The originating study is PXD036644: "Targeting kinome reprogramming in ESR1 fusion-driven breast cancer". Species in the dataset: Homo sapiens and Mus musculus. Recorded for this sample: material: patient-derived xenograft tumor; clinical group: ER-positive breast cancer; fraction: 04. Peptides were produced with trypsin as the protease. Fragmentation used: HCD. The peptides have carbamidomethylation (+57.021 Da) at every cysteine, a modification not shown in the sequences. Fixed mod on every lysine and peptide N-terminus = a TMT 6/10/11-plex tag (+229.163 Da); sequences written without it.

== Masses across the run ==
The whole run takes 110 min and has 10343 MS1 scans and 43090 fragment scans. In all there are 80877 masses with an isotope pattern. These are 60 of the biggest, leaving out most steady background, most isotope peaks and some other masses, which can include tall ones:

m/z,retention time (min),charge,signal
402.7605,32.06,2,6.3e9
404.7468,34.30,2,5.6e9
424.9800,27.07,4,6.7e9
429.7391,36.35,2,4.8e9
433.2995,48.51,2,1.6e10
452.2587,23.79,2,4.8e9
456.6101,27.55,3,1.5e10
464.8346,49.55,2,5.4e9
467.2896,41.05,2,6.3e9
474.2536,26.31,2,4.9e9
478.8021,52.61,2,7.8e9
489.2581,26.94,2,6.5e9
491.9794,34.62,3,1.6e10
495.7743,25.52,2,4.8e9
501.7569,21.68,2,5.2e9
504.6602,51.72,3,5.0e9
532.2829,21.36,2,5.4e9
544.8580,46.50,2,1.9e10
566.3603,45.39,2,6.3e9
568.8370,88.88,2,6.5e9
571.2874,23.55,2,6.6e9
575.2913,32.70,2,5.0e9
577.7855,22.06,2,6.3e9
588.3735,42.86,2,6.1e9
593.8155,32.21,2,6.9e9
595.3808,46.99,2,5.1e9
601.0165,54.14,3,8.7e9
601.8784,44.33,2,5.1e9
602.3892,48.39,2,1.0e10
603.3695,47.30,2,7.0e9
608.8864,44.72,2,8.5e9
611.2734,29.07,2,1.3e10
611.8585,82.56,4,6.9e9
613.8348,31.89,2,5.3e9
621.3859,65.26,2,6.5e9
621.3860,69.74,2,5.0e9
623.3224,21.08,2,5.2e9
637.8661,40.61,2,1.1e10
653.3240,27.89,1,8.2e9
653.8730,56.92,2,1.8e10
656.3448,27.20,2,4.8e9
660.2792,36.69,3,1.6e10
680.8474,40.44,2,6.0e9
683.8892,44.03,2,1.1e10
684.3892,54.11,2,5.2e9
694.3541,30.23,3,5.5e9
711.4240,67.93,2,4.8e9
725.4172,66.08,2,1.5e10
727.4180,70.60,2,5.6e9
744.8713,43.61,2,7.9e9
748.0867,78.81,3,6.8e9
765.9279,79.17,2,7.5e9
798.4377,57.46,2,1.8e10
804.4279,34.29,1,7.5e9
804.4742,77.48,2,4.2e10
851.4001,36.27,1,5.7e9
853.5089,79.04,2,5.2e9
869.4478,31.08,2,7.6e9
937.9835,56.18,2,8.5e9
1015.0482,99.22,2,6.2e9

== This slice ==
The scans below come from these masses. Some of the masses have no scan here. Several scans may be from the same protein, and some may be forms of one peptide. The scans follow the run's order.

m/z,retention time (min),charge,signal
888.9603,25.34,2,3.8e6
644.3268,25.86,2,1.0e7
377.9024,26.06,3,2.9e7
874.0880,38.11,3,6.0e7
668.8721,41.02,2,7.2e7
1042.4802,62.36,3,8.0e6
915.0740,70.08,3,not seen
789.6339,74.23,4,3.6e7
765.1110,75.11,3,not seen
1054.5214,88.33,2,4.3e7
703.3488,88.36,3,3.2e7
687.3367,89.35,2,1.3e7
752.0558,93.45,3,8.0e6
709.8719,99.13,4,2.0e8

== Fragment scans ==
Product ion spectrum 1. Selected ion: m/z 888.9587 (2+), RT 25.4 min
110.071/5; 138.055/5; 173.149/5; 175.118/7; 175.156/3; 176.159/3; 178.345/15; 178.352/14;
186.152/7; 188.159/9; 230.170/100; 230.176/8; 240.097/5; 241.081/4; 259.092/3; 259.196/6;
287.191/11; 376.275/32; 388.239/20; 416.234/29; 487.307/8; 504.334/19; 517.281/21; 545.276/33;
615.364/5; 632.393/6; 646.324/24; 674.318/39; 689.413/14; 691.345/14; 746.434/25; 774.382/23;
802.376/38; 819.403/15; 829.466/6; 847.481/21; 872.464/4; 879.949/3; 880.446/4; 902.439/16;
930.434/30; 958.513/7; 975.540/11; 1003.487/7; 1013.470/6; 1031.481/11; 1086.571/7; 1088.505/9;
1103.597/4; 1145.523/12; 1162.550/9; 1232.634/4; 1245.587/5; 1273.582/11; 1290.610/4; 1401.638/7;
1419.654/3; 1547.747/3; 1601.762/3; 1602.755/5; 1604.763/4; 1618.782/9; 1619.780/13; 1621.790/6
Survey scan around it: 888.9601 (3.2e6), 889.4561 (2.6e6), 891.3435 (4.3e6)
Best match: GEEEQQTGGQQK
P(correct): 0.99
Protein: Haloacid dehalogenase-like hydrolase domain-containing 5 (Hdhd5, Q91WM2, Mus musculus)
Ion assignments: 230.170 is intact tag | 241.081 is internal EE-H2O | 259.092 is internal EE | 259.196 is a1 | 287.191 is b1 | 376.275 is y1 | 388.239 is a2 | 416.234 is b2 | 487.307 is y2-NH3 | 504.334 is y2 | 517.281 is a3 | 545.276 is b3 | 615.364 is y3-NH3 | 632.393 is y3 | 646.324 is a4 | 674.318 is b4 | 689.413 is y4 | 746.434 is y5 | 774.382 is a5 | 802.376 is b5 | 829.466 is y6-H2O | 847.481 is y6 | 879.949 is parent-H2O^2 | 880.446 is parent-NH3^2 | 902.439 is a6 | 930.434 is b6 | 958.513 is y7-NH3 | 975.540 is y7 | 1003.487 is a7 | 1013.470 is b7-H2O | 1031.481 is b7 | 1086.571 is y8-NH3 | 1088.505 is b8 | 1103.597 is y8 | 1145.523 is b9 | 1232.634 is y9 | 1245.587 is a10 | 1273.582 is b10 | 1401.638 is b11

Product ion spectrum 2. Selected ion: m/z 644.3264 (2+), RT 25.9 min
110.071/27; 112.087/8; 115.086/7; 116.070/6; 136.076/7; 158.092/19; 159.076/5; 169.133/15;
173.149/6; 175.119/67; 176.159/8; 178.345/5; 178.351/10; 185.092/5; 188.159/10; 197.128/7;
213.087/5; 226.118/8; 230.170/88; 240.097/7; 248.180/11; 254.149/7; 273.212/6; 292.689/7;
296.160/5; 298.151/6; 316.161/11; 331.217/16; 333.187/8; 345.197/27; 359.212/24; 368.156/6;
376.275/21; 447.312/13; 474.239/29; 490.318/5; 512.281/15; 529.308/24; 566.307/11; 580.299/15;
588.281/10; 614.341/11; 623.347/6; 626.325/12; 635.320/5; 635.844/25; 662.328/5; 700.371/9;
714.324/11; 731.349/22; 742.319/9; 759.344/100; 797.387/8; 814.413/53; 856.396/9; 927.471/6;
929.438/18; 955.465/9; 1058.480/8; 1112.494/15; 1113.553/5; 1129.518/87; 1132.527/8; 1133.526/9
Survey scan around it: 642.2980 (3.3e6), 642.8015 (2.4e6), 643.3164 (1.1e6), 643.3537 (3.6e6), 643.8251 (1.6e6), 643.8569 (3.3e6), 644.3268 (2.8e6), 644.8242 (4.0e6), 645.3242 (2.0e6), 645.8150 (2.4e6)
Best match: EDNGNPVGTR
P(correct): 0.99
Protein: Large ribosomal subunit protein uL14m (MRPL14, Q6P1L8, Homo sapiens)
Ion assignments: 112.087 is imm R-NH3 | 158.092 is y1-NH3 | 159.076 is internal GT | 169.133 is internal PV-CO | 175.119 is y1 | 197.128 is internal PV | 230.170 is intact tag | 254.149 is internal PVG | 316.161 is y3-NH3 | 331.217 is a1 | 333.187 is y3 | 359.212 is b1 | 474.239 is b2 | 512.281 is y5-NH3 | 529.308 is y5 | 588.281 is b3 | 626.325 is y6-NH3 | 635.320 is parent-H2O^2 | 700.371 is y7 | 731.349 is a5 | 742.319 is b5-NH3 | 759.344 is b5 | 797.387 is y8-NH3 | 814.413 is y8 | 856.396 is b6 | 927.471 is a7 | 929.438 is y9 | 955.465 is b7

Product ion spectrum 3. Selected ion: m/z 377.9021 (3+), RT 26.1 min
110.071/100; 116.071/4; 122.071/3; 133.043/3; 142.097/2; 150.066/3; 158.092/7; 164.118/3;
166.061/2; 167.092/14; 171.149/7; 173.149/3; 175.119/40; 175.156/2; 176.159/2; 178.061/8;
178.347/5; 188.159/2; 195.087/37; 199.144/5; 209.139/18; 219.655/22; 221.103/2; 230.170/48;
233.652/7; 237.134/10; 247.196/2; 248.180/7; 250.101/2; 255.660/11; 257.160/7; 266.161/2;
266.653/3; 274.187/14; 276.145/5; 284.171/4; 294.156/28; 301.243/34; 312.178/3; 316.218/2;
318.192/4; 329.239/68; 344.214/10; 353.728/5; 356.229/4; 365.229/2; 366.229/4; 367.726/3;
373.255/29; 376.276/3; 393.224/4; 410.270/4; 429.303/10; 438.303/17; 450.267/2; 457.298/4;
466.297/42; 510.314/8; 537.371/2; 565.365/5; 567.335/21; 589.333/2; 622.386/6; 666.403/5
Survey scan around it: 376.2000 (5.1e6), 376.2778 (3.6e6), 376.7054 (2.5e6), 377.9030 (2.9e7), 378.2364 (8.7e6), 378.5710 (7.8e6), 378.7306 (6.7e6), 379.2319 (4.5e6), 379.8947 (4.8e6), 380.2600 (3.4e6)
Best match: VHVGHVVR
P(correct): 0.99
Protein: Kanadaptin (SLC4A1AP, Q9BWU0, Homo sapiens)
Ion assignments: 110.071 is imm H | 158.092 is y1-NH3 | 167.092 is internal GH-CO | 171.149 is internal VV-CO | 175.119 is y1 | 195.087 is internal GH | 199.144 is internal VV | 209.139 is internal HV-CO | 230.170 is intact tag | 233.652 is b2^2 | 237.134 is internal HV | 255.660 is y4^2 | 257.160 is y2-NH3 | 274.187 is y2 | 284.171 is y5^2 | 294.156 is internal HVG | 301.243 is a1 | 329.239 is b1 | 356.229 is y3-NH3 | 373.255 is y3 | 393.224 is internal VGHV | 438.303 is a2 | 466.297 is b2 | 510.314 is y4 | 537.371 is a3 | 565.365 is b3 | 567.335 is y5 | 622.386 is b4 | 666.403 is y6

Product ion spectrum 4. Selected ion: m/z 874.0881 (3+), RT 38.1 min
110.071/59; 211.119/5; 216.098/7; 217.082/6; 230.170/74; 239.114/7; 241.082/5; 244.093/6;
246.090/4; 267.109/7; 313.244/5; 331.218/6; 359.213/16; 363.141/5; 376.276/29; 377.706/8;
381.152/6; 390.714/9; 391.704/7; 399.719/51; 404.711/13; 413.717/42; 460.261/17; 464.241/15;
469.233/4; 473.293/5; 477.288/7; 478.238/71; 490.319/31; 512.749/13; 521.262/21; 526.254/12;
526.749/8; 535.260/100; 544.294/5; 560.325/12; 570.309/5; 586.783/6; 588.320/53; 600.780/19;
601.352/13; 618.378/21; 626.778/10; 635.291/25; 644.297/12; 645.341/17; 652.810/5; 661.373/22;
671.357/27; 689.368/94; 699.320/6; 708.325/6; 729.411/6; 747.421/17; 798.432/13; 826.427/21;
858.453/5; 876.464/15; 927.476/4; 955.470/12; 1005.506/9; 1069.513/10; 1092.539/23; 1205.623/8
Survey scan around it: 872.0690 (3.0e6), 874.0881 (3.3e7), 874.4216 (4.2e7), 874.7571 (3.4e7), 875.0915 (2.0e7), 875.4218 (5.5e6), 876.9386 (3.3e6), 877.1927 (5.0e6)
Best match: ETQTHENMSQLSEEEQNK
P(correct): 0.99
Protein: Kanadaptin (SLC4A1AP, Q9BWU0, Homo sapiens)
Ion assignments: 110.071 is imm H | 211.119 is internal TH-CO | 216.098 is internal SQ | 217.082 is internal SE | 230.170 is intact tag | 239.114 is internal TH | 244.093 is internal EN | 246.090 is internal NM | 267.109 is internal HE | 331.218 is a1 | 359.213 is b1 | 363.141 is internal HEN-H2O | 376.276 is y1 | 381.152 is internal HEN | 404.711 is b5-H2O^2 | 413.717 is b5^2 | 460.261 is b2 | 469.233 is b6-H2O^2 | 473.293 is y2-NH3 | 478.238 is b6^2 | 490.319 is y2 | 526.254 is b7-H2O^2 | 526.749 is b7-NH3^2 | 535.260 is b7^2 | 560.325 is a3 | 570.309 is b3-H2O | 588.320 is b3 | 600.780 is b8^2 | 601.352 is y3-NH3 | 618.378 is y3 | 635.291 is b9-H2O^2 | 644.297 is b9^2 | 661.373 is a4 | 671.357 is b4-H2O | 689.368 is b4 | 699.320 is b10-H2O^2 | 708.325 is b10^2 | 729.411 is y4-H2O | 747.421 is y4 | 798.432 is a5 | 826.427 is b5 | 858.453 is y5-H2O | 876.464 is y5 | 927.476 is a6 | 955.470 is b6 | 1005.506 is y6 | 1069.513 is b7 | 1092.539 is y7 | 1205.623 is y8

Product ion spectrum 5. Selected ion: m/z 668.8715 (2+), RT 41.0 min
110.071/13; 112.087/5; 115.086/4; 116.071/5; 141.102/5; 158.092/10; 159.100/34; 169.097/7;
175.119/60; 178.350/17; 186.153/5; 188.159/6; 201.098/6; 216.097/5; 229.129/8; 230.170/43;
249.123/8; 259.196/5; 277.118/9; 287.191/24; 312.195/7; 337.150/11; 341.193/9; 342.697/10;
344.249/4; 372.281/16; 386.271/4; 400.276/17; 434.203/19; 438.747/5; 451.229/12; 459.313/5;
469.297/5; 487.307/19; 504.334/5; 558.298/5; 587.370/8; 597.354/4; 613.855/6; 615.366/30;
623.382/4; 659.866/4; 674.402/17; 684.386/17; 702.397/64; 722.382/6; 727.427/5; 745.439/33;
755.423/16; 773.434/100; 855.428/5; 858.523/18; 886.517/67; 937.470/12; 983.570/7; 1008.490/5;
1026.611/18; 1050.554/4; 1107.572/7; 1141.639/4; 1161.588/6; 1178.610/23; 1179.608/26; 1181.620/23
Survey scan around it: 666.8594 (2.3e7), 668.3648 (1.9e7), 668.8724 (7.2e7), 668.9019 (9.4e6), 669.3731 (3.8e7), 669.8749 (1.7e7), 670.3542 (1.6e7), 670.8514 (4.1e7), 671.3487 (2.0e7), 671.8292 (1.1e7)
Best match: GLSQSALP(+15.99)YR
P(correct): 0.55
Other contenders: none of these (0.45)
Protein: Small ribosomal subunit protein uS15 (RPS13, P62277, Homo sapiens), if the peptide is right
Ion assignments: 112.087 is imm R-NH3 | 158.092 is y1-NH3 | 175.119 is y1 | 216.097 is internal SQ | 230.170 is intact tag | 249.123 is internal P(+15.99)Y-CO | 259.196 is a1 | 277.118 is internal P(+15.99)Y | 287.191 is b1 | 372.281 is a2 | 400.276 is b2 | 434.203 is y3-NH3 | 451.229 is y3 | 459.313 is a3 | 469.297 is b3-H2O | 487.307 is b3 | 587.370 is a4 | 597.354 is b4-H2O | 615.366 is b4 | 659.866 is parent-H2O^2 | 674.402 is a5 | 684.386 is b5-H2O | 702.397 is b5 | 722.382 is y6 | 745.439 is a6 | 755.423 is b6-H2O | 773.434 is b6 | 858.523 is a7 | 886.517 is b7 | 937.470 is y8 | 1050.554 is y9

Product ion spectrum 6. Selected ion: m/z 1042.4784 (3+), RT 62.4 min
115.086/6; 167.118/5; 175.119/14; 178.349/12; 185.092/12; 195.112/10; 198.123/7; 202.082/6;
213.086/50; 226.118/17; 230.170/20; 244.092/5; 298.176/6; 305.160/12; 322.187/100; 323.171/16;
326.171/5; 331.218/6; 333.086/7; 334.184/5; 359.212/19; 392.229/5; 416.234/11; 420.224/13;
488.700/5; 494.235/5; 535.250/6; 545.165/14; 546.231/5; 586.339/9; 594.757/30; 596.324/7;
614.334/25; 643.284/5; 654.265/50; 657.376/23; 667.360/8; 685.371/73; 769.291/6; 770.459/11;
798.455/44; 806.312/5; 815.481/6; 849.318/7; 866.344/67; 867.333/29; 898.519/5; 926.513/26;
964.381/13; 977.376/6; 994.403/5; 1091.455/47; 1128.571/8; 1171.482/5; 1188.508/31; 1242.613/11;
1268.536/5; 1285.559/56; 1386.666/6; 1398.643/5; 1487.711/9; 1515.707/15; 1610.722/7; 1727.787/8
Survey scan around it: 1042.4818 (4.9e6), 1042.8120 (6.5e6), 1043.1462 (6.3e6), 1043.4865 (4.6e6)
Best match: EGPTALQDSNSGEPDIPPPQPDCGDFR
P(correct): 0.99
Protein: Kanadaptin (SLC4A1AP, Q9BWU0, Homo sapiens)
Ion assignments: 167.118 is internal PP-CO | 175.119 is y1 | 185.092 is internal PD-CO | 195.112 is internal PP | 198.123 is internal PQ-CO | 202.082 is internal SN | 213.086 is internal PD | 226.118 is internal PQ | 230.170 is intact tag | 244.092 is internal QD | 305.160 is y2-NH3 | 322.187 is y2 | 323.171 is internal PPQ | 326.171 is internal PDI | 331.218 is a1 | 333.086 is internal DCG | 359.212 is b1 | 416.234 is b2 | 420.224 is internal PPPQ | 488.700 is y8-H2O^2 | 494.235 is y4 | 535.250 is internal PPQPD | 545.165 is internal PDCGD | 546.231 is y9^2 | 586.339 is a4 | 594.757 is y10^2 | 596.324 is b4-H2O | 614.334 is b4 | 643.284 is y11^2 | 654.265 is y5 | 657.376 is a5 | 667.360 is b5-H2O | 685.371 is b5 | 769.291 is y6 | 770.459 is a6 | 798.455 is b6 | 849.318 is y7-NH3 | 866.344 is y7 | 898.519 is a7 | 926.513 is b7 | 977.376 is y8-NH3 | 994.403 is y8 | 1091.455 is y9 | 1128.571 is b9 | 1171.482 is y10-NH3 | 1188.508 is y10 | 1242.613 is b10 | 1268.536 is y11-NH3 | 1285.559 is y11 | 1386.666 is b12 | 1398.643 is y12 | 1487.711 is a13 | 1515.707 is b13 | 1610.722 is y14 | 1727.787 is b15

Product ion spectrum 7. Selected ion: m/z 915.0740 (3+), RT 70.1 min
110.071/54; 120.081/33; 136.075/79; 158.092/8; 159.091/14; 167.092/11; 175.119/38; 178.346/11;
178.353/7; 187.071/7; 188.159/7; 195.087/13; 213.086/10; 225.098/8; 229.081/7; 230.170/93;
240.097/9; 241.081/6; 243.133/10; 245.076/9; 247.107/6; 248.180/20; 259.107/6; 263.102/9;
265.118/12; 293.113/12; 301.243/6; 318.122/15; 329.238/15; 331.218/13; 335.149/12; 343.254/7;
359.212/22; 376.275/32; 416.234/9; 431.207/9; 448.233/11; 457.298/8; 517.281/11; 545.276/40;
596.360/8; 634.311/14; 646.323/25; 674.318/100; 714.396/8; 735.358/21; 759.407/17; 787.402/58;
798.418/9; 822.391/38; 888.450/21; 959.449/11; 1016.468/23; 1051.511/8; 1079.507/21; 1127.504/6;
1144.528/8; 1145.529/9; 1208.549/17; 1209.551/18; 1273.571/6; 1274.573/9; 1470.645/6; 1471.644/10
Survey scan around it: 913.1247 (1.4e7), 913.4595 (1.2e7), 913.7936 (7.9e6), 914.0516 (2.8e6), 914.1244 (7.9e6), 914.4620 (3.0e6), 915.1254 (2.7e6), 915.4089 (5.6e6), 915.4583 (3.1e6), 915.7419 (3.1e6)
Best match: EGEELEYEFDEQGHSTWLCR
P(correct): 0.99
Protein: Kanadaptin (SLC4A1AP, Q9BWU0, Homo sapiens)
Ion assignments: 110.071 is imm H | 120.081 is imm F | 136.075 is imm Y | 158.092 is y1-NH3 | 159.091 is imm W | 167.092 is internal GH-CO | 175.119 is y1 | 187.071 is internal GE | 195.087 is internal GH | 225.098 is internal HS | 230.170 is intact tag | 243.133 is internal EL | 245.076 is internal DE | 263.102 is internal FD | 265.118 is internal EY-CO | 293.113 is internal EY | 318.122 is y2-NH3 | 331.218 is a1 | 335.149 is y2 | 359.212 is b1 | 416.234 is b2 | 431.207 is y3-NH3 | 448.233 is y3 | 517.281 is a3 | 545.276 is b3 | 634.311 is y4 | 646.323 is a4 | 674.318 is b4 | 735.358 is y5 | 759.407 is a5 | 787.402 is b5 | 822.391 is y6 | 959.449 is y7 | 1016.468 is y8 | 1051.511 is a7 | 1079.507 is b7 | 1127.504 is y9-NH3 | 1144.528 is y9 | 1145.529 is y9+i | 1208.549 is b8 | 1209.551 is b8+i | 1273.571 is y10 | 1470.645 is b10 | 1471.644 is b10+i

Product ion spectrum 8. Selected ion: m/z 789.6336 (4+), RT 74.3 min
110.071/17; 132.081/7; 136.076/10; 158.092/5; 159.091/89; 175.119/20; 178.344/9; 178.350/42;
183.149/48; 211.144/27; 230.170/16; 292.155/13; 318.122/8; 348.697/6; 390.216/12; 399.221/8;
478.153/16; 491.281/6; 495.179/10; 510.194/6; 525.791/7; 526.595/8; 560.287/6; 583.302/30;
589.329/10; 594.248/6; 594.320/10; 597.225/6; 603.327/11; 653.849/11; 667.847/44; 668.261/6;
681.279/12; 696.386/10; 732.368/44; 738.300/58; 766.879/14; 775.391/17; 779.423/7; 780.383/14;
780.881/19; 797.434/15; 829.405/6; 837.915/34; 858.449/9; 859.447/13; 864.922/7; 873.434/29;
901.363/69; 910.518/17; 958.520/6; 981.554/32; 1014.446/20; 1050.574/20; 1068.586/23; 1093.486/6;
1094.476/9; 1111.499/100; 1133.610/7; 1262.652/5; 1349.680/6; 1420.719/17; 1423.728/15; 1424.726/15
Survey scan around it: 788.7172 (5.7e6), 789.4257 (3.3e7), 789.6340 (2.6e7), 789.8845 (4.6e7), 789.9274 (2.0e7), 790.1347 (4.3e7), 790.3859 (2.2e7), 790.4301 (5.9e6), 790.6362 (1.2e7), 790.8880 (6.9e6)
Best match: THDLTLASHEENPAWLPLYGSVCCR
P(correct): 0.99
Protein: Rhotekin (RTKN, Q9BST9, Homo sapiens)
Ion assignments: 110.071 is imm H | 136.076 is imm Y | 158.092 is y1-NH3 | 159.091 is imm W | 175.119 is y1 | 183.149 is internal LP-CO | 211.144 is internal LP | 230.170 is intact tag | 292.155 is b3^2 | 318.122 is y2-NH3 | 348.697 is b4^2 | 390.216 is b5-H2O^2 | 399.221 is b5^2 | 478.153 is y3-NH3 | 491.281 is b7^2 | 495.179 is y3 | 510.194 is internal HEEN | 525.791 is b8-H2O^2 | 526.595 is b12^3 | 583.302 is b3 | 594.248 is y4 | 594.320 is b9-H2O^2 | 603.327 is b9^2 | 667.847 is b10^2 | 681.279 is y5 | 696.386 is b4 | 732.368 is b11^2 | 738.300 is y6 | 779.423 is b5-H2O | 780.383 is b12-H2O^2 | 780.881 is b12-NH3^2 | 797.434 is b5 | 829.405 is b13-NH3^2 | 837.915 is b13^2 | 864.922 is b14-NH3^2 | 873.434 is b14^2 | 901.363 is y7 | 910.518 is b6 | 981.554 is b7 | 1014.446 is y8 | 1050.574 is b8-H2O | 1068.586 is b8 | 1093.486 is y9-H2O | 1094.476 is y9-NH3 | 1111.499 is y9

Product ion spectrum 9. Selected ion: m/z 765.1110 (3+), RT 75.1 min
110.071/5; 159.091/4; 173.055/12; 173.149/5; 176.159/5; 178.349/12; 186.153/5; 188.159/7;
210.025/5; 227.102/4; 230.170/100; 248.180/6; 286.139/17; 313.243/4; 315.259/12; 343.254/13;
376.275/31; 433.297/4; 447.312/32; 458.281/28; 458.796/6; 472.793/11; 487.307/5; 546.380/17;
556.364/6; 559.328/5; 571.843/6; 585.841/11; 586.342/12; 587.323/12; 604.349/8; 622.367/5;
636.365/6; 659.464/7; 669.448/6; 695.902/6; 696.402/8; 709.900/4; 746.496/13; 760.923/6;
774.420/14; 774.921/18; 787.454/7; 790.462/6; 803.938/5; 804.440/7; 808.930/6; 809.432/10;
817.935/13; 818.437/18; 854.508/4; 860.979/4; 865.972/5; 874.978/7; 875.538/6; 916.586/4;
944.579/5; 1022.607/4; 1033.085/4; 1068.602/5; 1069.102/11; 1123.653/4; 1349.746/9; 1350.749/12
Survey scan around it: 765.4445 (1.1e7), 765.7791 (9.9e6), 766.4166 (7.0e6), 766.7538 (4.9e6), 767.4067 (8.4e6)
Best match: IDEKPETFESLVAK
P(correct): 0.70
Other contenders: LDEKPETFESLVAK (0.25)
Protein: Kanadaptin (SLC4A1AP, Q9BWU0, Homo sapiens)
Ion assignments (first sequence): 227.102 is internal PE | 230.170 is intact tag | 315.259 is a1 | 343.254 is b1 | 376.275 is y1 | 447.312 is y2 | 458.281 is b2 | 472.793 is b4^2 | 487.307 is internal EK | 546.380 is y3 | 559.328 is a3 | 585.841 is b6^2 | 586.342 is b6^2+i | 587.323 is b3 | 636.365 is b7^2 | 659.464 is y4 | 709.900 is b8^2 | 746.496 is y5 | 774.420 is b9^2 | 774.921 is b9^2+i | 808.930 is b10-H2O^2 | 809.432 is b10-H2O^2+i | 817.935 is b10^2 | 818.437 is b10^2+i | 865.972 is b11-NH3^2 | 875.538 is y6 | 916.586 is a4 | 944.579 is b4 | 1022.607 is y7 | 1123.653 is y8 | 1349.746 is y10 | 1350.749 is y10+i

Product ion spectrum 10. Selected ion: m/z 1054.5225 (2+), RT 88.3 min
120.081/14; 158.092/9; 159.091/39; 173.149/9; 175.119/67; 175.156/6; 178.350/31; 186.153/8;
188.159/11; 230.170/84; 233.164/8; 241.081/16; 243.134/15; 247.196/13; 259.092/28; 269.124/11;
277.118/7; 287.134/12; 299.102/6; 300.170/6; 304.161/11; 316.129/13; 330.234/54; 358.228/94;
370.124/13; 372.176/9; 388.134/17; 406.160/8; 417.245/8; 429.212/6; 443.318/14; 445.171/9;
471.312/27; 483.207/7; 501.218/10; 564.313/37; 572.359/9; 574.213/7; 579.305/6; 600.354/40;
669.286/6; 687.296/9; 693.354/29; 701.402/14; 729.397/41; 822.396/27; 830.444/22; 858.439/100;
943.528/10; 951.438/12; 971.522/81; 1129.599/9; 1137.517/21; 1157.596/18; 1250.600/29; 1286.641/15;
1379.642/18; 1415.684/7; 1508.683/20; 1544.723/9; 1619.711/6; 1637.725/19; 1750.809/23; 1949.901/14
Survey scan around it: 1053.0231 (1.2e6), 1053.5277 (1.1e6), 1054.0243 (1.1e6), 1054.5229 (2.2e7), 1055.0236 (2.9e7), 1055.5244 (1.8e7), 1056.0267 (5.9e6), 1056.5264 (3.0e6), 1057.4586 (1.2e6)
Best match: QIEEELWEEEFIER
P(correct): 0.99
Protein: Polyadenylate-binding protein-interacting protein 2 (PAIP2, Q9BPZ3, Homo sapiens)
Ion assignments: 120.081 is imm F | 158.092 is y1-NH3 | 159.091 is imm W | 175.119 is y1 | 230.170 is intact tag | 241.081 is internal EE-H2O | 243.134 is internal IE | 259.092 is internal EE | 277.118 is internal EF | 287.134 is y2-NH3 | 300.170 is internal LW | 304.161 is y2 | 316.129 is internal WE | 330.234 is a1 | 358.228 is b1 | 370.124 is internal EEE-H2O | 372.176 is internal IEE | 388.134 is internal EEE | 406.160 is internal EEF | 417.245 is y3 | 429.212 is internal ELW | 443.318 is a2 | 445.171 is internal WEE | 471.312 is b2 | 501.218 is internal IEEE | 564.313 is y4 | 572.359 is a3 | 574.213 is internal WEEE | 600.354 is b3 | 693.354 is y5 | 701.402 is a4 | 729.397 is b4 | 822.396 is y6 | 830.444 is a5 | 858.439 is b5 | 943.528 is a6 | 951.438 is y7 | 971.522 is b6 | 1129.599 is a7 | 1137.517 is y8 | 1157.596 is b7 | 1250.600 is y9 | 1286.641 is b8 | 1379.642 is y10 | 1415.684 is b9 | 1508.683 is y11 | 1544.723 is b10 | 1619.711 is y12-H2O | 1637.725 is y12 | 1750.809 is y13

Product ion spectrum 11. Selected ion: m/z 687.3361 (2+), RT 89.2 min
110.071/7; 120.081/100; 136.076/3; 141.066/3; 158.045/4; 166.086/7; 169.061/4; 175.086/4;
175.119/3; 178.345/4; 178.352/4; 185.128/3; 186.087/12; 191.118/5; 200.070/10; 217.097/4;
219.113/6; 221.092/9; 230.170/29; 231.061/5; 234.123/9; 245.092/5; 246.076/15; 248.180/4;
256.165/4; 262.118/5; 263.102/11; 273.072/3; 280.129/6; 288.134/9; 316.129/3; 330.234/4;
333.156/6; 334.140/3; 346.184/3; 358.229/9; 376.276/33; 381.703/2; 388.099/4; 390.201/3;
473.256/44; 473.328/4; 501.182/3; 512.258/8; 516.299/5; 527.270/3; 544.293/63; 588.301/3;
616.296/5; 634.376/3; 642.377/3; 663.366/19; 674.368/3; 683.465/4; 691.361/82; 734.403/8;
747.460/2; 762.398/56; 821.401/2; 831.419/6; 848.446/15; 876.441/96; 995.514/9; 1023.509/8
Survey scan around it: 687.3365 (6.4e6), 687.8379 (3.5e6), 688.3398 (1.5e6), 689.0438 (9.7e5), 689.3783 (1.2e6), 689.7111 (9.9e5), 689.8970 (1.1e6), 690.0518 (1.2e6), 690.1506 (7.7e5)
Best match: QDAFANFANF
P(correct): 0.99
Protein: Clathrin interactor 1 (CLINT1, Q14677, Homo sapiens)
Ion assignments: 120.081 is imm F | 166.086 is y1 | 186.087 is internal AN | 191.118 is internal AF-CO | 219.113 is internal AF | 230.170 is intact tag | 262.118 is y2-H2O | 263.102 is y2-NH3 | 280.129 is y2 | 330.234 is a1 | 333.156 is y3-H2O | 334.140 is y3-NH3 | 358.229 is b1 | 473.256 is b2 | 516.299 is a3 | 527.270 is b3-NH3 | 544.293 is b3 | 663.366 is a4 | 691.361 is b4 | 734.403 is a5 | 762.398 is b5 | 848.446 is a6 | 876.441 is b6 | 995.514 is a7 | 1023.509 is b7

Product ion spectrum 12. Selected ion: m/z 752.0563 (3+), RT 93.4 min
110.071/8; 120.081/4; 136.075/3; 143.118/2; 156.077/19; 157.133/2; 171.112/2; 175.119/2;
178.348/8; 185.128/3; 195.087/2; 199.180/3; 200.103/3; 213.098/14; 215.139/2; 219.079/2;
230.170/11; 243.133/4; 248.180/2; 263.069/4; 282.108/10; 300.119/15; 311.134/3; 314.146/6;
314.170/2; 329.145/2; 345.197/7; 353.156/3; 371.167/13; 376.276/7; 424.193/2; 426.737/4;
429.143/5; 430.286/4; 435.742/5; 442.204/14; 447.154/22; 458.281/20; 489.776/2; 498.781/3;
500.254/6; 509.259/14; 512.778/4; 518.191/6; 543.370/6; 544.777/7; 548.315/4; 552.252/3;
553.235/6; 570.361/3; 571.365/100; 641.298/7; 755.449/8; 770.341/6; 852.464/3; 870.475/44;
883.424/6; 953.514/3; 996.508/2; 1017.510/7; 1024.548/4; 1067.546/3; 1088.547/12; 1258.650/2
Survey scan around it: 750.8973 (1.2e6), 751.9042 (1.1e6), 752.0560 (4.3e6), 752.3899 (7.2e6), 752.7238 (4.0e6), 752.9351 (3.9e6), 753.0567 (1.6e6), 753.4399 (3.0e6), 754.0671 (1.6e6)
Best match: unknown

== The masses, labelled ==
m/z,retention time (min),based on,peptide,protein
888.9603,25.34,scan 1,GEEEQQTGGQQK,Hdhd5
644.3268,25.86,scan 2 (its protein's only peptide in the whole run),EDNGNPVGTR,MRPL14 (rests on one peptide)
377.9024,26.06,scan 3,VHVGHVVR,SLC4A1AP
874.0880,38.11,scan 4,ETQTHENMSQLSEEEQNK,SLC4A1AP
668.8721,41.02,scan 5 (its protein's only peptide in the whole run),GLSQSALP(+15.99)YR (uncertain),"RPS13, if the peptide is right (rests on one peptide)"
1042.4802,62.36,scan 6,EGPTALQDSNSGEPDIPPPQPDCGDFR,SLC4A1AP
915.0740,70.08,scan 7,EGEELEYEFDEQGHSTWLCR,SLC4A1AP
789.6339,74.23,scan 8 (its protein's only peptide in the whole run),THDLTLASHEENPAWLPLYGSVCCR,RTKN (rests on one peptide)
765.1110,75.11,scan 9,IDEKPETFESLVAK (I or L uncertain),SLC4A1AP
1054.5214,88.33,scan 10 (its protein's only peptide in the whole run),QIEEELWEEEFIER,PAIP2 (rests on one peptide)
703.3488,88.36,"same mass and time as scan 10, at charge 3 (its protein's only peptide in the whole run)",QIEEELWEEEFIER,PAIP2 (rests on one peptide)
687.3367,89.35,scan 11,QDAFANFANF,CLINT1
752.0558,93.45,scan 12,unknown,-
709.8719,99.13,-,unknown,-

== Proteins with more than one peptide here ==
- Scans 3, 4, 6, 7 and 9: 5 peptides of Kanadaptin (SLC4A1AP, Q9BWU0, Homo sapiens). These scans cover residues 49-75, 203-210, 327-346, 438-451 and 647-664 of its 742 residues.